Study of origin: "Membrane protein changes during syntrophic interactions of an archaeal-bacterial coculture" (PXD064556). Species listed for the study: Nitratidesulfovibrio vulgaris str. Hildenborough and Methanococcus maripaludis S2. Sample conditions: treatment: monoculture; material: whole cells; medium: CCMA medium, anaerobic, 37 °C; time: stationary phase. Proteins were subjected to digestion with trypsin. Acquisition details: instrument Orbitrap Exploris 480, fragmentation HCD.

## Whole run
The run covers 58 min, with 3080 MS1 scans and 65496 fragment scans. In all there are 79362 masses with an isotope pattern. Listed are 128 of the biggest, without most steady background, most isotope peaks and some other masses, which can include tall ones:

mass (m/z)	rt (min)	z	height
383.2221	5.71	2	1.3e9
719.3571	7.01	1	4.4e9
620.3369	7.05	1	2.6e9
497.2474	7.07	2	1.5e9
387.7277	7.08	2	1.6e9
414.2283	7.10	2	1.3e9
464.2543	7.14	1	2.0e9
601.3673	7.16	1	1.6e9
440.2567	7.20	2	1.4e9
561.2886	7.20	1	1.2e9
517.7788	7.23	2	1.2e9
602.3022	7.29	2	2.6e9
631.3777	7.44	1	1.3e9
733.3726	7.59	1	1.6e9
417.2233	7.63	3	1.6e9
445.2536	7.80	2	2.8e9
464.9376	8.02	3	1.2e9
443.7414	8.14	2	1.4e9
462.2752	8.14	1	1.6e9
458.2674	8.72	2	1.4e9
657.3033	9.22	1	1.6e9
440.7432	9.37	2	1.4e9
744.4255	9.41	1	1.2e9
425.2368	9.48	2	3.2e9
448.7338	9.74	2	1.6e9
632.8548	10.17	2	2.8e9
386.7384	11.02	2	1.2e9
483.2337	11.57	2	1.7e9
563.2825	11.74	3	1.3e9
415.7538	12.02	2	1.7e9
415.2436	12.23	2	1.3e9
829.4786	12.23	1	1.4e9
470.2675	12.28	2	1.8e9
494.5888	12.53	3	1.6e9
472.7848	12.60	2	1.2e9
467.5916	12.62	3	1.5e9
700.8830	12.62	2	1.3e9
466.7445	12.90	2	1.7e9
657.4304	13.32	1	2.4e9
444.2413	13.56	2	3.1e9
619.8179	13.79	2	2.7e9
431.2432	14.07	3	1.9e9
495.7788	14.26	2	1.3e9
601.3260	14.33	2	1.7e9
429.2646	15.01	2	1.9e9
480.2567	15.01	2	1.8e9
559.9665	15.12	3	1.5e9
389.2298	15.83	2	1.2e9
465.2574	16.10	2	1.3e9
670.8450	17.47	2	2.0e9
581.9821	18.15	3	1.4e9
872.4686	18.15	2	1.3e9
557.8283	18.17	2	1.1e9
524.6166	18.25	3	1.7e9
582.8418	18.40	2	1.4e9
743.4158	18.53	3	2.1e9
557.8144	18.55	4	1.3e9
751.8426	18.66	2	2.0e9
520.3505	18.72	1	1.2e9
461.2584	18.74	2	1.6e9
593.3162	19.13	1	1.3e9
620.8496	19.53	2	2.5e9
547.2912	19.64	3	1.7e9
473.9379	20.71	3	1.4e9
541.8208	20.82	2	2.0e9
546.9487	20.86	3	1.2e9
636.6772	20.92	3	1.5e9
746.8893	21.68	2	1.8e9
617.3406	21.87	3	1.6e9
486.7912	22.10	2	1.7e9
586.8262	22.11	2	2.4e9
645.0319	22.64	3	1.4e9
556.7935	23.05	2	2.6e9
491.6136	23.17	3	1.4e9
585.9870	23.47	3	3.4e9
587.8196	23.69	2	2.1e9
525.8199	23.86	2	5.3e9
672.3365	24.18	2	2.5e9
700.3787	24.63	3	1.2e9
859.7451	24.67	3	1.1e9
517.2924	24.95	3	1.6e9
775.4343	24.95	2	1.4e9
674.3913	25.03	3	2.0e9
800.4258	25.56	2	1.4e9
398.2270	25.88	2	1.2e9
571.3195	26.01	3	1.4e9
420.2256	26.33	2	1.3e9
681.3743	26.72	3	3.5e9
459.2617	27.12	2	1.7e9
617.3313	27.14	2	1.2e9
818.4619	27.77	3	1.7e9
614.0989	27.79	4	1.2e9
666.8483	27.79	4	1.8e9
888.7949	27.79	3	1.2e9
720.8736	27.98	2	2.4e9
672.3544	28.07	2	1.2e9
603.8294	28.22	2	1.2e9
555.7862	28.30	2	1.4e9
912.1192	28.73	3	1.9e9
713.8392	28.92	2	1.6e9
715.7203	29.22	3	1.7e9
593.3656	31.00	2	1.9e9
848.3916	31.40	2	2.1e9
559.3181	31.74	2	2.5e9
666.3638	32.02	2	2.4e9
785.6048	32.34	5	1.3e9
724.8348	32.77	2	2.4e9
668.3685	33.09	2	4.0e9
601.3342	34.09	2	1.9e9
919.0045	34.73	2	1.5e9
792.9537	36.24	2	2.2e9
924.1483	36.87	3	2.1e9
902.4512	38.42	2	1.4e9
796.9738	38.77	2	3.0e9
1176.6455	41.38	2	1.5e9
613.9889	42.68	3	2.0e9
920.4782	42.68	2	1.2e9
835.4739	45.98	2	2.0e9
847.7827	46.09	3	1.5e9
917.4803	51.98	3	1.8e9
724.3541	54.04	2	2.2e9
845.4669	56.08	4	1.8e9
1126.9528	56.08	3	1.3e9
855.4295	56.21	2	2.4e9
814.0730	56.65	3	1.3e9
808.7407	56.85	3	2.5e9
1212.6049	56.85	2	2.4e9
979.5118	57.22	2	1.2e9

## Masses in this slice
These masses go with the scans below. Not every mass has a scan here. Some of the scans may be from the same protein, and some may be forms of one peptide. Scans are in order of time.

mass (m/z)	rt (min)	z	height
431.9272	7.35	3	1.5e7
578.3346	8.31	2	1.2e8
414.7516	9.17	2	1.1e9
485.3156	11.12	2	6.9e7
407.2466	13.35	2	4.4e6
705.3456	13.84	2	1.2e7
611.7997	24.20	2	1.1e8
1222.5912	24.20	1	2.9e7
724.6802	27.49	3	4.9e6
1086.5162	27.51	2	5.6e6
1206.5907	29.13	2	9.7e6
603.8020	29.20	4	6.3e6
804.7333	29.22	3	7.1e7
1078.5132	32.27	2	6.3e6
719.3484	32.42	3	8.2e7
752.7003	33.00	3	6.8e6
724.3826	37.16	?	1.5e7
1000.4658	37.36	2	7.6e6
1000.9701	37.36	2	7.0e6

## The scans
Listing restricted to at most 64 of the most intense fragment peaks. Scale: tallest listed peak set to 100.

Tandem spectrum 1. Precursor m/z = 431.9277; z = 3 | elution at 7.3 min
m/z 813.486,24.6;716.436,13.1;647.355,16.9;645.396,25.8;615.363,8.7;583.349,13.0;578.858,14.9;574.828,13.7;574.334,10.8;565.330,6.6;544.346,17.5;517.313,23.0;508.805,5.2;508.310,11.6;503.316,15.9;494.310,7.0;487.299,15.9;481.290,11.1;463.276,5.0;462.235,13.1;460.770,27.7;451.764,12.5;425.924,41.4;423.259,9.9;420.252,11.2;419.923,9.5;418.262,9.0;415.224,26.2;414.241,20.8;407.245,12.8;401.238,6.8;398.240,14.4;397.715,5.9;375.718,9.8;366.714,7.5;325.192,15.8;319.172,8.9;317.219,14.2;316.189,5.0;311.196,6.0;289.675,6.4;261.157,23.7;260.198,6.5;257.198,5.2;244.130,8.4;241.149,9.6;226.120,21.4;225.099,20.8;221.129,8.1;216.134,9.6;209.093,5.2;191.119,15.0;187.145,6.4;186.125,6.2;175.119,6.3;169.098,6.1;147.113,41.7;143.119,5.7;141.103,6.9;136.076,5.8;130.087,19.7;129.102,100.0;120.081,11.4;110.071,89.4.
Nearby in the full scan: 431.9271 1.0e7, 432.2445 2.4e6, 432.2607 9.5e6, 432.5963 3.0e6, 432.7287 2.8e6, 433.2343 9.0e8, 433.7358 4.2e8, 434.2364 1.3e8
First choice: HSKKPATLGINK [confident]
Protein: Large ribosomal subunit protein eL15 (rpl15e, P61370)
Fragment annotation: imm. H at 110.071, y1-18 at 129.102, y1-17 at 130.087, int. PA-28 at 141.103, y1 at 147.113, int. PA at 169.098, y4^2+ at 216.134, b2 at 225.099, b4^2+ at 241.149, y2-17 at 244.130, int. KK at 257.198, y2 at 261.157, b5^2+ at 289.675, b6-18^2+ at 316.189, b6^2+ at 325.192, b7-18^2+ at 366.714, b7^2+ at 375.718, y8-18^2+ at 398.240, y8^2+ at 407.245, b8-18^2+ at 423.259, parent-18^3+ at 425.924, b9-18^2+ at 451.764, b9^2+ at 460.770, b4-18 at 463.276, b4 at 481.290, b10-18^2+ at 508.310, b10-17^2+ at 508.805, b10^2+ at 517.313, y5 at 544.346, b11-18^2+ at 565.330, b11^2+ at 574.334, y11^2+ at 578.858, y6 at 645.396, y7 at 716.436, y8 at 813.486

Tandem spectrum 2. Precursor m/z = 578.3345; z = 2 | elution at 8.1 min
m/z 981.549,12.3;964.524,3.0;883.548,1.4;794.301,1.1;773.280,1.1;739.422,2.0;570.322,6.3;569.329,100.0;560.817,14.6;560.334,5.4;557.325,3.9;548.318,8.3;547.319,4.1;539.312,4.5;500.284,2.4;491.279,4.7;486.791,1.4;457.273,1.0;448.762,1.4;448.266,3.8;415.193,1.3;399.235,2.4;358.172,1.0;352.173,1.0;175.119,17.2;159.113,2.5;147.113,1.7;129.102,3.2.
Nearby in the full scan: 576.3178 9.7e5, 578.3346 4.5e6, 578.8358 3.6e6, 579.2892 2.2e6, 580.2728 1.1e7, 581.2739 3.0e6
First choice: IERPTRIDR [tentative]
Protein: Large ribosomal subunit protein eL15 (rpl15e, P61370), if the peptide is right
Fragment annotation: y1 at 175.119, b3 at 399.235, y7-18^2+ at 448.266, y7-17^2+ at 448.762, y7^2+ at 457.273, b8^2+ at 491.279, parent-18^2+ at 569.329, y6-18 at 739.422, b8-17 at 964.524, b8 at 981.549

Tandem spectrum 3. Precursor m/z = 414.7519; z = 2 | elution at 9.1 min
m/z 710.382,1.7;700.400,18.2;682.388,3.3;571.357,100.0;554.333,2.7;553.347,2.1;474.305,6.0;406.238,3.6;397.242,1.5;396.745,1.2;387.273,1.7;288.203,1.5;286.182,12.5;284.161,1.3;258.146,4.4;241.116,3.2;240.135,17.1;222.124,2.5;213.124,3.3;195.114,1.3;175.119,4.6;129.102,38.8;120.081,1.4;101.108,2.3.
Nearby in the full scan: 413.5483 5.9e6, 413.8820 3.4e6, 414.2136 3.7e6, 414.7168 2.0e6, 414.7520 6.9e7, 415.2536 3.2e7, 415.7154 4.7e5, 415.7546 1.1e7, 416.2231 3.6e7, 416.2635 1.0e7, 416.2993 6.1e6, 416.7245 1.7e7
First choice: KEPSVLR [leaning]; alternatively KEPSVIR [doubtful]
Protein: Large ribosomal subunit protein eL15 (rpl15e, P61370)
Fragment annotation, assuming the first: a1 at 101.108, y1 at 175.119, b2-18 at 240.135, b2-17 at 241.116, b2 at 258.146, int. PSV at 284.161, y5^2+ at 286.182, y2 at 288.203, y3 at 387.273, int. PSVL at 397.242, parent-17^2+ at 406.238, y4 at 474.305, y5-18 at 553.347, y5-17 at 554.333, y5 at 571.357, y6-18 at 682.388, y6 at 700.400

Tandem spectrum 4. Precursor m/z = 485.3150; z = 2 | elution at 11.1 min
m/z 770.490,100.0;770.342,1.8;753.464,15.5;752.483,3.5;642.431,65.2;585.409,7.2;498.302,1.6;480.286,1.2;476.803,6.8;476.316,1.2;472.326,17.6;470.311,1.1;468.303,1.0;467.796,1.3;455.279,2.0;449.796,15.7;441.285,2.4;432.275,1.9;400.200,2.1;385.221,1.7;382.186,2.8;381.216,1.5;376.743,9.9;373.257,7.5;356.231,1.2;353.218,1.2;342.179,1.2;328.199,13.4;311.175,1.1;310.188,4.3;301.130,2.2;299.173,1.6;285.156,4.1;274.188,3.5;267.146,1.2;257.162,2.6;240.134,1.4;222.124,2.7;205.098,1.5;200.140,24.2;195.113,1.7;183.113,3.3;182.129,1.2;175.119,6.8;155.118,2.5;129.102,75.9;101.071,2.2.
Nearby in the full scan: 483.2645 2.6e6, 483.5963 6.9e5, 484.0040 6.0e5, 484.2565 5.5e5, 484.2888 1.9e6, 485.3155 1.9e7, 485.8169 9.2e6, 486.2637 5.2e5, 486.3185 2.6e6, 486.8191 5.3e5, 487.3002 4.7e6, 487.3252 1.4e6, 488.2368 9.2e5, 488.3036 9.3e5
First choice: AKQGIVVVR [confident]
Protein: Large ribosomal subunit protein eL15 (rpl15e, P61370)
Fragment annotation: imm. Q at 101.071, y1 at 175.119, b2-18 at 182.129, b2-17 at 183.113, b2 at 200.140, y2-17 at 257.162, y2 at 274.188, int. QGI at 299.173, b3-18 at 310.188, b3-17 at 311.175, b3 at 328.199, y3-17 at 356.231, y3 at 373.257, b4 at 385.221, y8-17^2+ at 441.285, y8^2+ at 449.796, a5 at 470.311, y4 at 472.326, parent-17^2+ at 476.803, b5 at 498.302, y5 at 585.409, y6 at 642.431, y7-17 at 753.464, y7 at 770.490

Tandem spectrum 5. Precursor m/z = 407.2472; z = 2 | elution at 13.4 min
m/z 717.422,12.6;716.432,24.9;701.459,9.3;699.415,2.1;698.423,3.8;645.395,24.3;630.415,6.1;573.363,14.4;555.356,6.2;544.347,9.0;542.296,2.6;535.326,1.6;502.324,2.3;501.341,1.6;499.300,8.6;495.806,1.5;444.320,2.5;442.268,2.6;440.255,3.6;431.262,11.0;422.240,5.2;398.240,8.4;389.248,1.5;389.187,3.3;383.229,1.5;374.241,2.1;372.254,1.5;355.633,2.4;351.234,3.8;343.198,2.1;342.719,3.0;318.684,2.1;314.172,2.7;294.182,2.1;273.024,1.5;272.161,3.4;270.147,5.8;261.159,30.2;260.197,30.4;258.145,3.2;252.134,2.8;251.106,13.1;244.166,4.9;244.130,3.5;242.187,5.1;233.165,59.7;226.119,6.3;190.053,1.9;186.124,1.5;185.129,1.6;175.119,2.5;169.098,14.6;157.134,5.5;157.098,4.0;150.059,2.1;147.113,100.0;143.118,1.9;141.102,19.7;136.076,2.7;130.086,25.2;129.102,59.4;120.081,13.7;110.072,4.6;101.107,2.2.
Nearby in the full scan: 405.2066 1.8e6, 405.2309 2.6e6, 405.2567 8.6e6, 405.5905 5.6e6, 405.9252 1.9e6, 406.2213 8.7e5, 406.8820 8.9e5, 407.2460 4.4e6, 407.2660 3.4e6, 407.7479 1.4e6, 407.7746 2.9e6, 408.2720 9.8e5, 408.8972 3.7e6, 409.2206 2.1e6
Compared with scan 1, this peptide measures about 480.28 Da lighter. Recurring here: scan 1's y1, y2, y5, y6 and y7.
First choice: PATLGINK [confident]
Protein: Large ribosomal subunit protein eL15 (rpl15e, P61370)
Fragment annotation: imm. K at 101.107, y1-18 at 129.102, y1-17 at 130.086, a2 at 141.102, y1 at 147.113, b2 at 169.098, y2-17 at 244.130, b3-18 at 252.134, y2 at 261.159, b3 at 270.147, int. TLG at 272.161, int. ATLG at 343.198, y3 at 374.241, b4 at 383.229, parent-18^2+ at 398.240, b5-18 at 422.240, y4 at 431.262, b5 at 440.255, b6-18 at 535.326, y5 at 544.347, y6 at 645.395, y7-18 at 698.423, y7 at 716.432

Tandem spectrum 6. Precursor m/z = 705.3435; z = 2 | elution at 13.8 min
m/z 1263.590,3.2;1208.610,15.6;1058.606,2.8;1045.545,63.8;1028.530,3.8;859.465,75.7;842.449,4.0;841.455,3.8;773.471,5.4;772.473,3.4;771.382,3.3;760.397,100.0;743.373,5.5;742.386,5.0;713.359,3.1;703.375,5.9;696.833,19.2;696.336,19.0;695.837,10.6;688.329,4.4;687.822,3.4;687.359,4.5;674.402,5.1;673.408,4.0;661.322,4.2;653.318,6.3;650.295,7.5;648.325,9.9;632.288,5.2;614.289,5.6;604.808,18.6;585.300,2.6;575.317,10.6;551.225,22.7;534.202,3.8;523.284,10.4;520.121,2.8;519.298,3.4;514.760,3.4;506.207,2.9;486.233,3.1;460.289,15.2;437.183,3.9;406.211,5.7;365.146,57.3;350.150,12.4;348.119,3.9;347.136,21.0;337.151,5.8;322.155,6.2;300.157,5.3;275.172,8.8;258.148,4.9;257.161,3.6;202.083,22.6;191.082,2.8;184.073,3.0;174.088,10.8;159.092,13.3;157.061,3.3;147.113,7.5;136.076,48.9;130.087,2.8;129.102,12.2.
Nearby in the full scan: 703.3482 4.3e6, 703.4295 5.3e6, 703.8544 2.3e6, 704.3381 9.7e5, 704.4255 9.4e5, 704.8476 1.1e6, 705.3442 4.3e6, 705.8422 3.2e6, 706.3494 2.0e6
First choice: NSYWVGQDGKQK [confident]
Protein: Large ribosomal subunit protein eL15 (rpl15e, P61370)
Fragment annotation: y1-18 at 129.102, y1-17 at 130.087, imm. Y at 136.076, y1 at 147.113, imm. W at 159.092, a2 at 174.088, b2-18 at 184.073, b2 at 202.083, y2-18 at 257.161, y2-17 at 258.148, y2 at 275.172, int. YW-28 at 322.155, a3 at 337.151, b3-18 at 347.136, b3-17 at 348.119, int. YW at 350.150, b3 at 365.146, int. SYW at 437.183, y4 at 460.289, y9-17^2+ at 514.760, b4-17 at 534.202, b4 at 551.225, y5 at 575.317, y10^2+ at 604.808, b11^2+ at 632.288, y11^2+ at 648.325, b5 at 650.295, parent-18^2+ at 696.336, parent-17^2+ at 696.833, y6 at 703.375, y7-18 at 742.386, y7-17 at 743.373, y7 at 760.397, y8-18 at 841.455, y8 at 859.465, y9 at 1045.545, y10 at 1208.610

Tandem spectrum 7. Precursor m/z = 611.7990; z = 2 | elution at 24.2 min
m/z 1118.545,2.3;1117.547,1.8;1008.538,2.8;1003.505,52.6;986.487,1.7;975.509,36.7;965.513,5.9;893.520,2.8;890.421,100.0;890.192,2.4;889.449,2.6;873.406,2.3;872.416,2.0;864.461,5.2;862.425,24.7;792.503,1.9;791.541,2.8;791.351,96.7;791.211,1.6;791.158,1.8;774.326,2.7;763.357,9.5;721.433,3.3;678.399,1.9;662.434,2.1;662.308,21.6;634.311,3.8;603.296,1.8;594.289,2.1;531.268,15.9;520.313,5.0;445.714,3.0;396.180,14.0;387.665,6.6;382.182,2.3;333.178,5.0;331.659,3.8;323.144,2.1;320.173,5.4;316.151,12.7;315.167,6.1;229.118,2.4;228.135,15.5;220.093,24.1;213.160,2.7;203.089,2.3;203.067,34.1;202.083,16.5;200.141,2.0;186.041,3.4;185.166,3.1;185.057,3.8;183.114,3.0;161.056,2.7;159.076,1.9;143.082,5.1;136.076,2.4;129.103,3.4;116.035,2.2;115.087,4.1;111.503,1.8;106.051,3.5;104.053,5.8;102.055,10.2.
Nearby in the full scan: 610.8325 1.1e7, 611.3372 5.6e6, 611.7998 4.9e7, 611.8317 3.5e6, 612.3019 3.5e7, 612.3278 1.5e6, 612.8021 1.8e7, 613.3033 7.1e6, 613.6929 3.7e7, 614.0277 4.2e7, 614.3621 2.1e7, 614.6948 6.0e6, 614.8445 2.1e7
First choice: RYPNMEVLNS [confident]
Protein: Large ribosomal subunit protein eL15 (rpl15e, P61370)
Fragment annotation: imm. E at 102.055, imm. M at 104.053, y1 at 106.051, imm. Y at 136.076, int. VL-28 at 185.166, int. LN-28 at 200.141, y2-18 at 202.083, y2-17 at 203.067, int. VL at 213.160, y2 at 220.093, int. LN at 228.135, int. EV at 229.118, y3-18 at 315.167, y3-17 at 316.151, b2 at 320.173, b5-17^2+ at 323.144, b5^2+ at 331.659, y3 at 333.178, b6-17^2+ at 387.665, b6^2+ at 396.180, b7^2+ at 445.714, b4 at 531.268, a5 at 634.311, b5 at 662.308, a6 at 763.357, b6-17 at 774.326, b6 at 791.351, a7 at 862.425, b7-18 at 872.416, b7 at 890.421, a8 at 975.509, b8-17 at 986.487, b8 at 1003.505, b9 at 1117.547, b9 isotope at 1118.545

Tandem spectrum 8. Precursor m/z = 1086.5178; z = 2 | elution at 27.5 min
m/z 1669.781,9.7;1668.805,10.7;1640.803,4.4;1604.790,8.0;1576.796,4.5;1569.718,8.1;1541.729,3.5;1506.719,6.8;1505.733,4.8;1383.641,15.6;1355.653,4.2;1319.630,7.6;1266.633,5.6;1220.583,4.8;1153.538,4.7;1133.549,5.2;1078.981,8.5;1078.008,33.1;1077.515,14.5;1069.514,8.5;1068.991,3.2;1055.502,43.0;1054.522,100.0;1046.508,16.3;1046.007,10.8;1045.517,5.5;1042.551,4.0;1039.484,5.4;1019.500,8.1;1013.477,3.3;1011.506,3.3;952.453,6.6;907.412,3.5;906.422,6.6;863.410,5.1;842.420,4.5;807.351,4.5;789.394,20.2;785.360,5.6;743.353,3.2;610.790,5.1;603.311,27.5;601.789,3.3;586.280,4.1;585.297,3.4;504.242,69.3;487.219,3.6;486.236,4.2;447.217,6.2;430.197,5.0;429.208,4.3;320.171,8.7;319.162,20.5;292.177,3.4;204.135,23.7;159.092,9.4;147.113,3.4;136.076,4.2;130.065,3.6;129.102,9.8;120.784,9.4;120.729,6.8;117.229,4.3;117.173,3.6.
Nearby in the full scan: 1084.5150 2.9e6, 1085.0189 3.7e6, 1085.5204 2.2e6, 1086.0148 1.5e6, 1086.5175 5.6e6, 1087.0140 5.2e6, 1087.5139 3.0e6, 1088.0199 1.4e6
First choice: RYPNM[Oxidation]EVLNSYWVGQDGK [confident]
Protein: Large ribosomal subunit protein eL15 (rpl15e, P61370)
Fragment annotation: y1-18 at 129.102, imm. Y at 136.076, y1 at 147.113, imm. W at 159.092, y2 at 204.135, a2 at 292.177, y3 at 319.162, b2 at 320.171, y4-18 at 429.208, y4-17 at 430.197, y4 at 447.217, y5-18 at 486.236, y5-17 at 487.219, y5 at 504.242, y6-18 at 585.297, y6-17 at 586.280, b10-18^2+ at 601.789, y6 at 603.311, b10^2+ at 610.790, b6-64 at 743.353, b12^2+ at 785.360, y7 at 789.394, b6 at 807.351, b7-64 at 842.420, b14^2+ at 863.410, b7 at 906.422, y8 at 952.453, b17^2+ at 1013.477, b8 at 1019.500, y9 at 1039.484, parent-64^2+ at 1054.522, parent-18^2+ at 1077.515, parent-17^2+ at 1078.008, b9 at 1133.549, y10 at 1153.538, b10 at 1220.583, y11 at 1266.633, a11 at 1355.653, b11 at 1383.641, a12 at 1541.729, b12 at 1569.718, b13-64 at 1604.790, a13 at 1640.803, b13 at 1668.805

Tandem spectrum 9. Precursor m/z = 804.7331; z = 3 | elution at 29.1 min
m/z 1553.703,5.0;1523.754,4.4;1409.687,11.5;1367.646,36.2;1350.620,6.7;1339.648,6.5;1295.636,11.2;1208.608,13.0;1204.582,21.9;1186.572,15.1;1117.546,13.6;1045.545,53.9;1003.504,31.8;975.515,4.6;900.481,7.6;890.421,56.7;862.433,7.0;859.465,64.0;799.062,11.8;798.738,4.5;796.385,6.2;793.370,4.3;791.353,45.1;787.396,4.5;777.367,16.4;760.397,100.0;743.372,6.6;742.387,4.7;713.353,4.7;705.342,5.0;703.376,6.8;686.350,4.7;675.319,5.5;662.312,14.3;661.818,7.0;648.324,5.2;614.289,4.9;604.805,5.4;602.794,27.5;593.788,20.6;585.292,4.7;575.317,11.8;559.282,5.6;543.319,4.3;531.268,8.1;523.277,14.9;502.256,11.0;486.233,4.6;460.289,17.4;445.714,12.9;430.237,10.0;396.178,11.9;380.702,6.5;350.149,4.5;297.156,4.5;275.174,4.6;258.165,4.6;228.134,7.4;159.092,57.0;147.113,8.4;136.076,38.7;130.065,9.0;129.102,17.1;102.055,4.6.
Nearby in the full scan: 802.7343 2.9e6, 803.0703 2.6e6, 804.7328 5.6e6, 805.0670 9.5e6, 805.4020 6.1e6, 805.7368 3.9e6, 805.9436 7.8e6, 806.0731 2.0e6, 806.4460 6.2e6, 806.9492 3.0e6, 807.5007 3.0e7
Relative to scan 6, this peptide measures about 1002.51 Da heavier. The peaks in common include scan 6's y5, y6, y7, y8, y9, y10, y10^2+ and y11^2+. Shifted by that mass: scan 6's b2 to 1204.582 (b10 here), b3 to 1367.646 (b11 here).
First choice: RYPNMEVLNSYWVGQDGKQK [confident]
Protein: Large ribosomal subunit protein eL15 (rpl15e, P61370)
Fragment annotation: imm. E at 102.055, y1-18 at 129.102, imm. Y at 136.076, y1 at 147.113, imm. W at 159.092, int. LN at 228.134, y2 at 275.174, int. YW at 350.149, y7^2+ at 380.702, b6^2+ at 396.178, y8^2+ at 430.237, b7^2+ at 445.714, y4 at 460.289, b8^2+ at 502.256, y9^2+ at 523.277, b4 at 531.268, b9^2+ at 559.282, y5 at 575.317, b10-18^2+ at 593.788, b10^2+ at 602.794, y10^2+ at 604.805, y11^2+ at 648.324, b5 at 662.312, b11-18^2+ at 675.319, y6-17 at 686.350, y6 at 703.376, y12^2+ at 705.342, y7-18 at 742.387, y7-17 at 743.372, y7 at 760.397, b12^2+ at 777.367, b6 at 791.353, parent-17^3+ at 799.062, y8 at 859.465, b7 at 890.421, a8 at 975.515, b8 at 1003.504, y9 at 1045.545, b9 at 1117.546, b10-18 at 1186.572, b10 at 1204.582, y10 at 1208.608, y11 at 1295.636, a11 at 1339.648, b11-17 at 1350.620, b11 at 1367.646, y12 at 1409.687

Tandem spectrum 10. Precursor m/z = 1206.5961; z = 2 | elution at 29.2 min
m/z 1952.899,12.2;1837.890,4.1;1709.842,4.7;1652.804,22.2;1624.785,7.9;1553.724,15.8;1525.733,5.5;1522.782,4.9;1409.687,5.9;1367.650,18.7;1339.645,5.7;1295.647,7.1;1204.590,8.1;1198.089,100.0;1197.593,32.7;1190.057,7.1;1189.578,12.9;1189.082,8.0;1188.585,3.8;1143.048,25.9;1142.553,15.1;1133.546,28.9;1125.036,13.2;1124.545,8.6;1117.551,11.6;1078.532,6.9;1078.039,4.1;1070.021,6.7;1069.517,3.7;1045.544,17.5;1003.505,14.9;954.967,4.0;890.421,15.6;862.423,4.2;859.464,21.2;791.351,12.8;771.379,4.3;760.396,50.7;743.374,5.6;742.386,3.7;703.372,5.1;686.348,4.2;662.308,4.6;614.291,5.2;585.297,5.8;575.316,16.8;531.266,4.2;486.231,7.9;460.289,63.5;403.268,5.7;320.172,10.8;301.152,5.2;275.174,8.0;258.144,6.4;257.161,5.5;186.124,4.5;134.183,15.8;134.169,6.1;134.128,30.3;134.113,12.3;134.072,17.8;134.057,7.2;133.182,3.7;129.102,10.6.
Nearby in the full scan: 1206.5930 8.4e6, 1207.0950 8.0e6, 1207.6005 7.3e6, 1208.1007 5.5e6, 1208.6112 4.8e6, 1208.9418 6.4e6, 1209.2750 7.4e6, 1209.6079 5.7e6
The same neutral mass as scan 9, in a different charge state and at about the same time. Shared peaks include scan 9's y4, y5, y6, y7, y8, y9, y11 and y12.
First choice: RYPNMEVLNSYWVGQDGKQK [confident]
Protein: Large ribosomal subunit protein eL15 (rpl15e, P61370)
Fragment annotation: y1-18 at 129.102, int. GK at 186.124, y2-18 at 257.161, y2-17 at 258.144, y2 at 275.174, int. DGK at 301.152, b2 at 320.172, y3 at 403.268, y4 at 460.289, b4 at 531.266, y5 at 575.316, b5 at 662.308, y6-17 at 686.348, y6 at 703.372, y7-18 at 742.386, y7-17 at 743.374, y7 at 760.396, b6 at 791.351, y8 at 859.464, a7 at 862.423, b7 at 890.421, b8 at 1003.505, y9 at 1045.544, b18^2+ at 1069.517, b18^2+ isotope at 1070.021, b9 at 1117.551, b19-18^2+ at 1124.545, b19-17^2+ at 1125.036, b19^2+ at 1133.546, parent-18^2+ at 1197.593, parent-17^2+ at 1198.089, b10 at 1204.590, y11 at 1295.647, a11 at 1339.645, b11 at 1367.650, y12 at 1409.687, y13 at 1522.782, a12 at 1525.733, b12 at 1553.724, b13 at 1652.804, b15 at 1837.890, b16 at 1952.899

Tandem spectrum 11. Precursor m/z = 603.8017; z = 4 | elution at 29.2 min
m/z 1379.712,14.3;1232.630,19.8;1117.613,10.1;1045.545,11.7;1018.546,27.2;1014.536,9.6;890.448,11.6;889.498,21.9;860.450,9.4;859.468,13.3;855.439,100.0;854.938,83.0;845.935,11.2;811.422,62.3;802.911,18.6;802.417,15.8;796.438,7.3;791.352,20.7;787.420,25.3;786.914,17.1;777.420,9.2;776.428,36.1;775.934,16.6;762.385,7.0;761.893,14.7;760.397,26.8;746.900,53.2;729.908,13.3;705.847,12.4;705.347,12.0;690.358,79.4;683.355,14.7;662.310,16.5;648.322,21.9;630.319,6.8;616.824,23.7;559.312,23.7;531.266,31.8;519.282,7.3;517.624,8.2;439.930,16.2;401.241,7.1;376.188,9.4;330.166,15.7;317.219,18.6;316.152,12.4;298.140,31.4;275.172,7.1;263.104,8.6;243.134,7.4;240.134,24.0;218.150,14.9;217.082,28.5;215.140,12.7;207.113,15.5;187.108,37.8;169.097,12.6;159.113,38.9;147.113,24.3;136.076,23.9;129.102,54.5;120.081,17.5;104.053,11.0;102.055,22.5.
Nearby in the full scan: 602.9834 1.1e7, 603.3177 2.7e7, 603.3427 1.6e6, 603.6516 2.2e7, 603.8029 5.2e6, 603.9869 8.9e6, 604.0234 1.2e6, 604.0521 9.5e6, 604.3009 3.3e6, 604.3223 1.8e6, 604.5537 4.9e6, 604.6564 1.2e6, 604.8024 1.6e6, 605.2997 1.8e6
Same neutral mass as scan 10, at another charge and at about the same time. Recurring here: scan 10's b4, b5, b6, y2, y7, y8 and y9.
First choice: RYPNMEVLNSYWVGQDGKQK [confident]
Protein: Large ribosomal subunit protein eL15 (rpl15e, P61370)
Fragment annotation: imm. E at 102.055, imm. M at 104.053, y1-18 at 129.102, imm. Y at 136.076, y1 at 147.113, y2 at 275.172, b4 at 531.266, y11^2+ at 648.322, b5 at 662.310, y12^2+ at 705.347, y12^2+ isotope at 705.847, y7 at 760.397, y13^2+ at 761.893, b6 at 791.352, y14-18^2+ at 802.417, y14-17^2+ at 802.911, y14^2+ at 811.422, y8 at 859.468, y9 at 1045.545
Probably mixed in: VSEIFDVELKESDVAK [z=3] - b2 at 187.108, y2 at 218.150, b3 at 316.152, y3 at 317.219, y5 at 519.282, y8 at 889.498, y9 at 1018.546, y10 at 1117.613, y12 at 1379.712

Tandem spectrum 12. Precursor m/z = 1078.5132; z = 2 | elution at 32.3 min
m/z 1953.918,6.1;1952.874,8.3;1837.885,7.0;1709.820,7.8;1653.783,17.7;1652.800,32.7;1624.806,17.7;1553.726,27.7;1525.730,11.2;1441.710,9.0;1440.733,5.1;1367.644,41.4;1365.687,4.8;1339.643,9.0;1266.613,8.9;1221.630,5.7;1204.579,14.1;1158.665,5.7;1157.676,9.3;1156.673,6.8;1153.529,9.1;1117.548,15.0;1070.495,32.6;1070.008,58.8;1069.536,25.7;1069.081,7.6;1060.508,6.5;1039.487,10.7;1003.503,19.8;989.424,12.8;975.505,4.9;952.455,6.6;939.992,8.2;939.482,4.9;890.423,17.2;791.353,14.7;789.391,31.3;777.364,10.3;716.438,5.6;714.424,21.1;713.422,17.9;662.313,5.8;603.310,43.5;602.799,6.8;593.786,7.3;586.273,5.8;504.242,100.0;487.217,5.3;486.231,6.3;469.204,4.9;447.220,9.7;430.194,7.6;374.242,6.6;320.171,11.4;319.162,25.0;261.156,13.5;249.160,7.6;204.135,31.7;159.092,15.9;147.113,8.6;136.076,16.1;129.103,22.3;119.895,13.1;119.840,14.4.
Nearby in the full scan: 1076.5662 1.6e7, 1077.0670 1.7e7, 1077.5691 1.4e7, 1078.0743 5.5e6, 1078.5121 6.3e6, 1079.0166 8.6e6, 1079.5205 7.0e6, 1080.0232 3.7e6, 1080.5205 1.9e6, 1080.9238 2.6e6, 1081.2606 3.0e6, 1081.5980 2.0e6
Relative to scan 8, the neutral mass is about 16.01 Da lighter. Recurring here: scan 8's y4, y5, y6, y7, y8, y9, y10 and y11. Shifted by that mass: that scan's b6 to 791.353, b7 to 890.423, b8 to 1003.503, b9 to 1117.548, b10 to 1204.579.
First choice: RYPNMEVLNSYWVGQDGK [fairly confident]
Protein: Large ribosomal subunit protein eL15 (rpl15e, P61370)
Fragment annotation: y1-18 at 129.103, imm. Y at 136.076, y1 at 147.113, imm. W at 159.092, y2 at 204.135, y3 at 319.162, b2 at 320.171, y4-17 at 430.194, y4 at 447.220, y5-18 at 486.231, y5-17 at 487.217, y5 at 504.242, b10-18^2+ at 593.786, b10^2+ at 602.799, y6 at 603.310, b5 at 662.313, b12^2+ at 777.364, y7 at 789.391, b6 at 791.353, b7 at 890.423, y8 at 952.455, a8 at 975.505, b8 at 1003.503, y9 at 1039.487, parent-17^2+ at 1070.008, b9 at 1117.548, y10 at 1153.529, b10 at 1204.579, y11 at 1266.613, a11 at 1339.643, y12 at 1365.687, b11 at 1367.644, a12 at 1525.730, b12 at 1553.726, a13 at 1624.806, b13 at 1652.800, b14 at 1709.820, b15 at 1837.885

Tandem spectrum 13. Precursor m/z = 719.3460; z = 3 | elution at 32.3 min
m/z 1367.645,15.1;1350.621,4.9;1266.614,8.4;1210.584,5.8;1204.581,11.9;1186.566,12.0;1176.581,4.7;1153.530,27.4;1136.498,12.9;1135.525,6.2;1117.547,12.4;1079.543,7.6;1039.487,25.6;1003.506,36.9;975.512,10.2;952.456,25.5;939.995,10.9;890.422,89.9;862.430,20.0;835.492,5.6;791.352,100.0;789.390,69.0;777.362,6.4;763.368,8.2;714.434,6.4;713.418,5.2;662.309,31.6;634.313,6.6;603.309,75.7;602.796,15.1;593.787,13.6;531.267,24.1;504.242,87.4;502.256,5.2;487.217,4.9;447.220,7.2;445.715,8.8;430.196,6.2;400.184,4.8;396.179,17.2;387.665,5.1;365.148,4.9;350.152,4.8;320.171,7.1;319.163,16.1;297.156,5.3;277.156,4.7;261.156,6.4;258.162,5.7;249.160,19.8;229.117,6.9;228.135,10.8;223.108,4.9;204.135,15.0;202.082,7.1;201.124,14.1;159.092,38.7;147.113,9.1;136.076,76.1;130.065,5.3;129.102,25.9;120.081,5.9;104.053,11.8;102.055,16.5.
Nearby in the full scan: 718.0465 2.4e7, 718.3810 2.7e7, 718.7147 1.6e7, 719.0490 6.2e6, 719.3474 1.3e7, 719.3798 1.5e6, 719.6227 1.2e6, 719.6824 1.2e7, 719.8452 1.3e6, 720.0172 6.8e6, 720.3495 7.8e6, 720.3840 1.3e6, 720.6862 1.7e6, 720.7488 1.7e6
The same neutral mass as scan 12, in a different charge state and at about the same time. Recurring here: scan 12's y4, y5, y6, y7, y8, y9, y10 and y11.
First choice: RYPNMEVLNSYWVGQDGK [confident]
Protein: Large ribosomal subunit protein eL15 (rpl15e, P61370)
Fragment annotation: imm. E at 102.055, imm. M at 104.053, y1-18 at 129.102, imm. Y at 136.076, y1 at 147.113, imm. W at 159.092, int. EV-28 at 201.124, int. NS at 202.082, y2 at 204.135, int. LN at 228.135, int. EV at 229.117, y3 at 319.163, b2 at 320.171, int. YW at 350.152, int. NSY at 365.148, b6-17^2+ at 387.665, b6^2+ at 396.179, int. VGQD at 400.184, y4-17 at 430.196, b7^2+ at 445.715, y4 at 447.220, y5-17 at 487.217, b8^2+ at 502.256, y5 at 504.242, b4 at 531.267, b10-18^2+ at 593.787, b10^2+ at 602.796, y6 at 603.309, a5 at 634.313, b5 at 662.309, b12^2+ at 777.362, y7 at 789.390, b6 at 791.352, a7 at 862.430, b7 at 890.422, y8 at 952.456, a8 at 975.512, b8 at 1003.506, y9 at 1039.487, b9 at 1117.547, y10-18 at 1135.525, y10-17 at 1136.498, y10 at 1153.530, a10 at 1176.581, b10-18 at 1186.566, b10 at 1204.581, y11 at 1266.614, b11-17 at 1350.621, b11 at 1367.645

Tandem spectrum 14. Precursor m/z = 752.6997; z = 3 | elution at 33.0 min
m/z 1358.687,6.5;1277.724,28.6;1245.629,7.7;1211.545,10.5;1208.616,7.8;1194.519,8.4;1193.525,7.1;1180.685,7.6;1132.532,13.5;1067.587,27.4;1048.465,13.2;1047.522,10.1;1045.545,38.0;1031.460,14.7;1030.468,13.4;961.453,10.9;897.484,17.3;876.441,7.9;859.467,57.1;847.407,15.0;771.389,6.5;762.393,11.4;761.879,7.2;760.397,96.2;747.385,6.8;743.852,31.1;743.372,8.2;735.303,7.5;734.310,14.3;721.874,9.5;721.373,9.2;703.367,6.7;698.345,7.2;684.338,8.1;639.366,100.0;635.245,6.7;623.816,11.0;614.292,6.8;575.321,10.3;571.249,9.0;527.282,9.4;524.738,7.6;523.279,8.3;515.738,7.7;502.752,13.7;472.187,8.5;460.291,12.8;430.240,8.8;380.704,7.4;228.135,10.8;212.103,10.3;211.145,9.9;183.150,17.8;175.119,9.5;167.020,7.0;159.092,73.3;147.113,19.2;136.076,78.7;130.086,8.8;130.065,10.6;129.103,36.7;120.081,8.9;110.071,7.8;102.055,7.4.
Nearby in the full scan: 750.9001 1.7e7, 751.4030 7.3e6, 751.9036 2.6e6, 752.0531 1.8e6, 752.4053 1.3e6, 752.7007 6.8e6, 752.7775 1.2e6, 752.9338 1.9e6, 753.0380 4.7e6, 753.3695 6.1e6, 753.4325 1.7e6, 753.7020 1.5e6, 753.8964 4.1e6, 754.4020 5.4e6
Relative to scan 9, this peptide measures about 156.10 Da lighter. Shared peaks include that scan's y6, y7, y7^2+, y8, y8^2+, y9, y9^2+ and y10. Shifted by that mass: that scan's b6 to 635.245 (b5 here), b7 to 734.310 (b6 here), b8 to 847.407 (b7 here), b9 to 961.453 (b8 here), b10 to 1048.465 (b9 here).
First choice: YPNMEVLNSYWVGQDGKQK [confident]
Protein: Large ribosomal subunit protein eL15 (rpl15e, P61370)
Fragment annotation: imm. E at 102.055, y1-18 at 129.103, y1-17 at 130.086, imm. Y at 136.076, y1 at 147.113, imm. W at 159.092, int. PN at 212.103, int. LN at 228.135, y7^2+ at 380.704, y8^2+ at 430.240, y4 at 460.291, int. PNME at 472.187, y9^2+ at 523.279, y5 at 575.321, b5 at 635.245, int. PNMEVL at 684.338, y18^3+ at 698.345, y6 at 703.367, b6 at 734.310, y7-17 at 743.372, y7 at 760.397, y13^2+ at 761.879, b7 at 847.407, y8 at 859.467, b8 at 961.453, b9-18 at 1030.468, b9-17 at 1031.460, y9 at 1045.545, b9 at 1048.465, b10-18 at 1193.525, b10-17 at 1194.519, y10 at 1208.616, b10 at 1211.545

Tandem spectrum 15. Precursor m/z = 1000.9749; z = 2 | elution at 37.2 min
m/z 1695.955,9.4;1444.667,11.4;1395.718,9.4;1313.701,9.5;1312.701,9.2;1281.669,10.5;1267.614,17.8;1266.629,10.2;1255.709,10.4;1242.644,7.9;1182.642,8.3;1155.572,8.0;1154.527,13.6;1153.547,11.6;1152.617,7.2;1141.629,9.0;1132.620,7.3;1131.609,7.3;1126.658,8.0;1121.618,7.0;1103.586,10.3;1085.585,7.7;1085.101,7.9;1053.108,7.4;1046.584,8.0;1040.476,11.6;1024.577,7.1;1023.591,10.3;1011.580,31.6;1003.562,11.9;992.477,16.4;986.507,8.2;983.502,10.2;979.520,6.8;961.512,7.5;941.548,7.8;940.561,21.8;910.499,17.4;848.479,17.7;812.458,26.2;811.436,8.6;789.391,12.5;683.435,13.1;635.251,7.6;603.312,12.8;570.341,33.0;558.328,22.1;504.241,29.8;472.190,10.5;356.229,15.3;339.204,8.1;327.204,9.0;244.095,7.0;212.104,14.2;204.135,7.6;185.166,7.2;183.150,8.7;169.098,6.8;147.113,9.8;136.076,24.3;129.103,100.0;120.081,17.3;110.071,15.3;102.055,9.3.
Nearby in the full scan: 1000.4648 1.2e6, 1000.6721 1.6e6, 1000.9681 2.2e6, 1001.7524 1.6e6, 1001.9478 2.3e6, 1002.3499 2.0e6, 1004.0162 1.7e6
First choice: YPNMEVLNSYWVGQDGK via the M+1 peak [fairly confident]; alternatively YPNMEVLN[Deamidated]SYWVGQDGK [doubtful]
Protein: Large ribosomal subunit protein eL15 (rpl15e, P61370)
Fragment annotation, assuming the first: imm. E at 102.055, y1-18 at 129.103, imm. Y at 136.076, y1 at 147.113, y2 at 204.135, y5 at 504.241, y6 at 603.312, b5 at 635.251, y7 at 789.391

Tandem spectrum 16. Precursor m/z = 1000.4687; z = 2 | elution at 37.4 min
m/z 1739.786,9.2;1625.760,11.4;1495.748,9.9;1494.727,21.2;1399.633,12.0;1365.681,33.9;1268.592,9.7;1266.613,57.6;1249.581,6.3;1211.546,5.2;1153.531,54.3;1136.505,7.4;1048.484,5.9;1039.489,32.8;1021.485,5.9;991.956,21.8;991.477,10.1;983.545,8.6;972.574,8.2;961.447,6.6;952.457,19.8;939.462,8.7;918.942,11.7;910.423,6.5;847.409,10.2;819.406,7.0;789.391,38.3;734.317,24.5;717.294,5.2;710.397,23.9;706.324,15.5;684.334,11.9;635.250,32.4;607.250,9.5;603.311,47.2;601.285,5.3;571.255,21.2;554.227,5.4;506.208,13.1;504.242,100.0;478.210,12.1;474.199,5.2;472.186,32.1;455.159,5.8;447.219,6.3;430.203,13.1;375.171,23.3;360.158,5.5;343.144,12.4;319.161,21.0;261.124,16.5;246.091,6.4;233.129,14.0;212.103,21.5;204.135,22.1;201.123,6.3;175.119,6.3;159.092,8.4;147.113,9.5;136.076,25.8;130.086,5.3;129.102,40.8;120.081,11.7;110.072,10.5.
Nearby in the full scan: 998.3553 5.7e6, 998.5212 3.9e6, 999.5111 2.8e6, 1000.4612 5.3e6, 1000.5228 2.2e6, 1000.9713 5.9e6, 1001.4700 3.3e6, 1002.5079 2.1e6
Against scan 12, the neutral mass is about 156.09 Da lighter. Recurring here: scan 12's y5, y6, y7, y8, y9, y10, y11 and y12. Moved by the same mass: scan 12's b6 to 635.250 (b5 here), b7 to 734.317 (b6 here), b8 to 847.409 (b7 here), b9 to 961.447 (b8 here), b10 to 1048.484 (b9 here).
First choice: YPNMEVLNSYWVGQDGK [confident]
Protein: Large ribosomal subunit protein eL15 (rpl15e, P61370)
Fragment annotation: y1-18 at 129.102, y1-17 at 130.086, imm. Y at 136.076, y1 at 147.113, imm. W at 159.092, y2 at 204.135, int. PN at 212.103, a2 at 233.129, int. NM at 246.091, b2 at 261.124, y3 at 319.161, int. PNM at 343.144, int. MEV at 360.158, b3 at 375.171, y4 at 447.219, int. PNME at 472.186, a4 at 478.210, y5 at 504.242, b4 at 506.208, int. PNMEV at 571.255, y6 at 603.311, b5 at 635.250, a6 at 706.324, b6-17 at 717.294, b6 at 734.317, y7 at 789.391, a7 at 819.406, b7 at 847.409, y16-17^2+ at 910.423, y16^2+ at 918.942, y8 at 952.457, b8 at 961.447, parent-17^2+ at 991.956, y9-18 at 1021.485, y9 at 1039.489, b9 at 1048.484, y10-17 at 1136.505, y10 at 1153.531, b10 at 1211.546, y11-17 at 1249.581, y11 at 1266.613, y12 at 1365.681, y13 at 1494.727, y14 at 1625.760

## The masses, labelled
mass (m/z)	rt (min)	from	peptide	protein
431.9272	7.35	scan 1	HSKKPATLGINK	rpl15e
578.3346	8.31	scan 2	IERPTRIDR (uncertain)	rpl15e, if the peptide is right
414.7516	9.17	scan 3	KEPSVLR (I or L uncertain)	rpl15e
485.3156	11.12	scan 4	AKQGIVVVR	rpl15e
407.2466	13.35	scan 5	PATLGINK	rpl15e
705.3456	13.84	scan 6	NSYWVGQDGKQK	rpl15e
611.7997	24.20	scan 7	RYPNMEVLNS	rpl15e
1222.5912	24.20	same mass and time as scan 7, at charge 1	RYPNMEVLNS	rpl15e
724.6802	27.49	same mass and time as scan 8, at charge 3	RYPNM[Oxidation]EVLNSYWVGQDGK	rpl15e
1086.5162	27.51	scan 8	RYPNM[Oxidation]EVLNSYWVGQDGK	rpl15e
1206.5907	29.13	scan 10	RYPNMEVLNSYWVGQDGKQK	rpl15e
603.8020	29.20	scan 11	RYPNMEVLNSYWVGQDGKQK	rpl15e
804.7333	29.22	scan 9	RYPNMEVLNSYWVGQDGKQK	rpl15e
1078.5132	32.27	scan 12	RYPNMEVLNSYWVGQDGK	rpl15e
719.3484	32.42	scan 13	RYPNMEVLNSYWVGQDGK	rpl15e
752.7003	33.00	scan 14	YPNMEVLNSYWVGQDGKQK	rpl15e
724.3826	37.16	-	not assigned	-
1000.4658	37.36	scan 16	YPNMEVLNSYWVGQDGK	rpl15e
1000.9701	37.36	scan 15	YPNMEVLNSYWVGQDGK via the M+1 peak	rpl15e

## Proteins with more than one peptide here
- Scans 1, 3, 4, 5, 6, 7, 8, 9, 10, 11, 12, 13, 14, 15 and 16: 10 peptides of Large ribosomal subunit protein eL15 (rpl15e, P61370). These scans cover residues 32-38, 55-63, 78-89 and 107-126 of its 194 residues. Scan 2 may belong here too.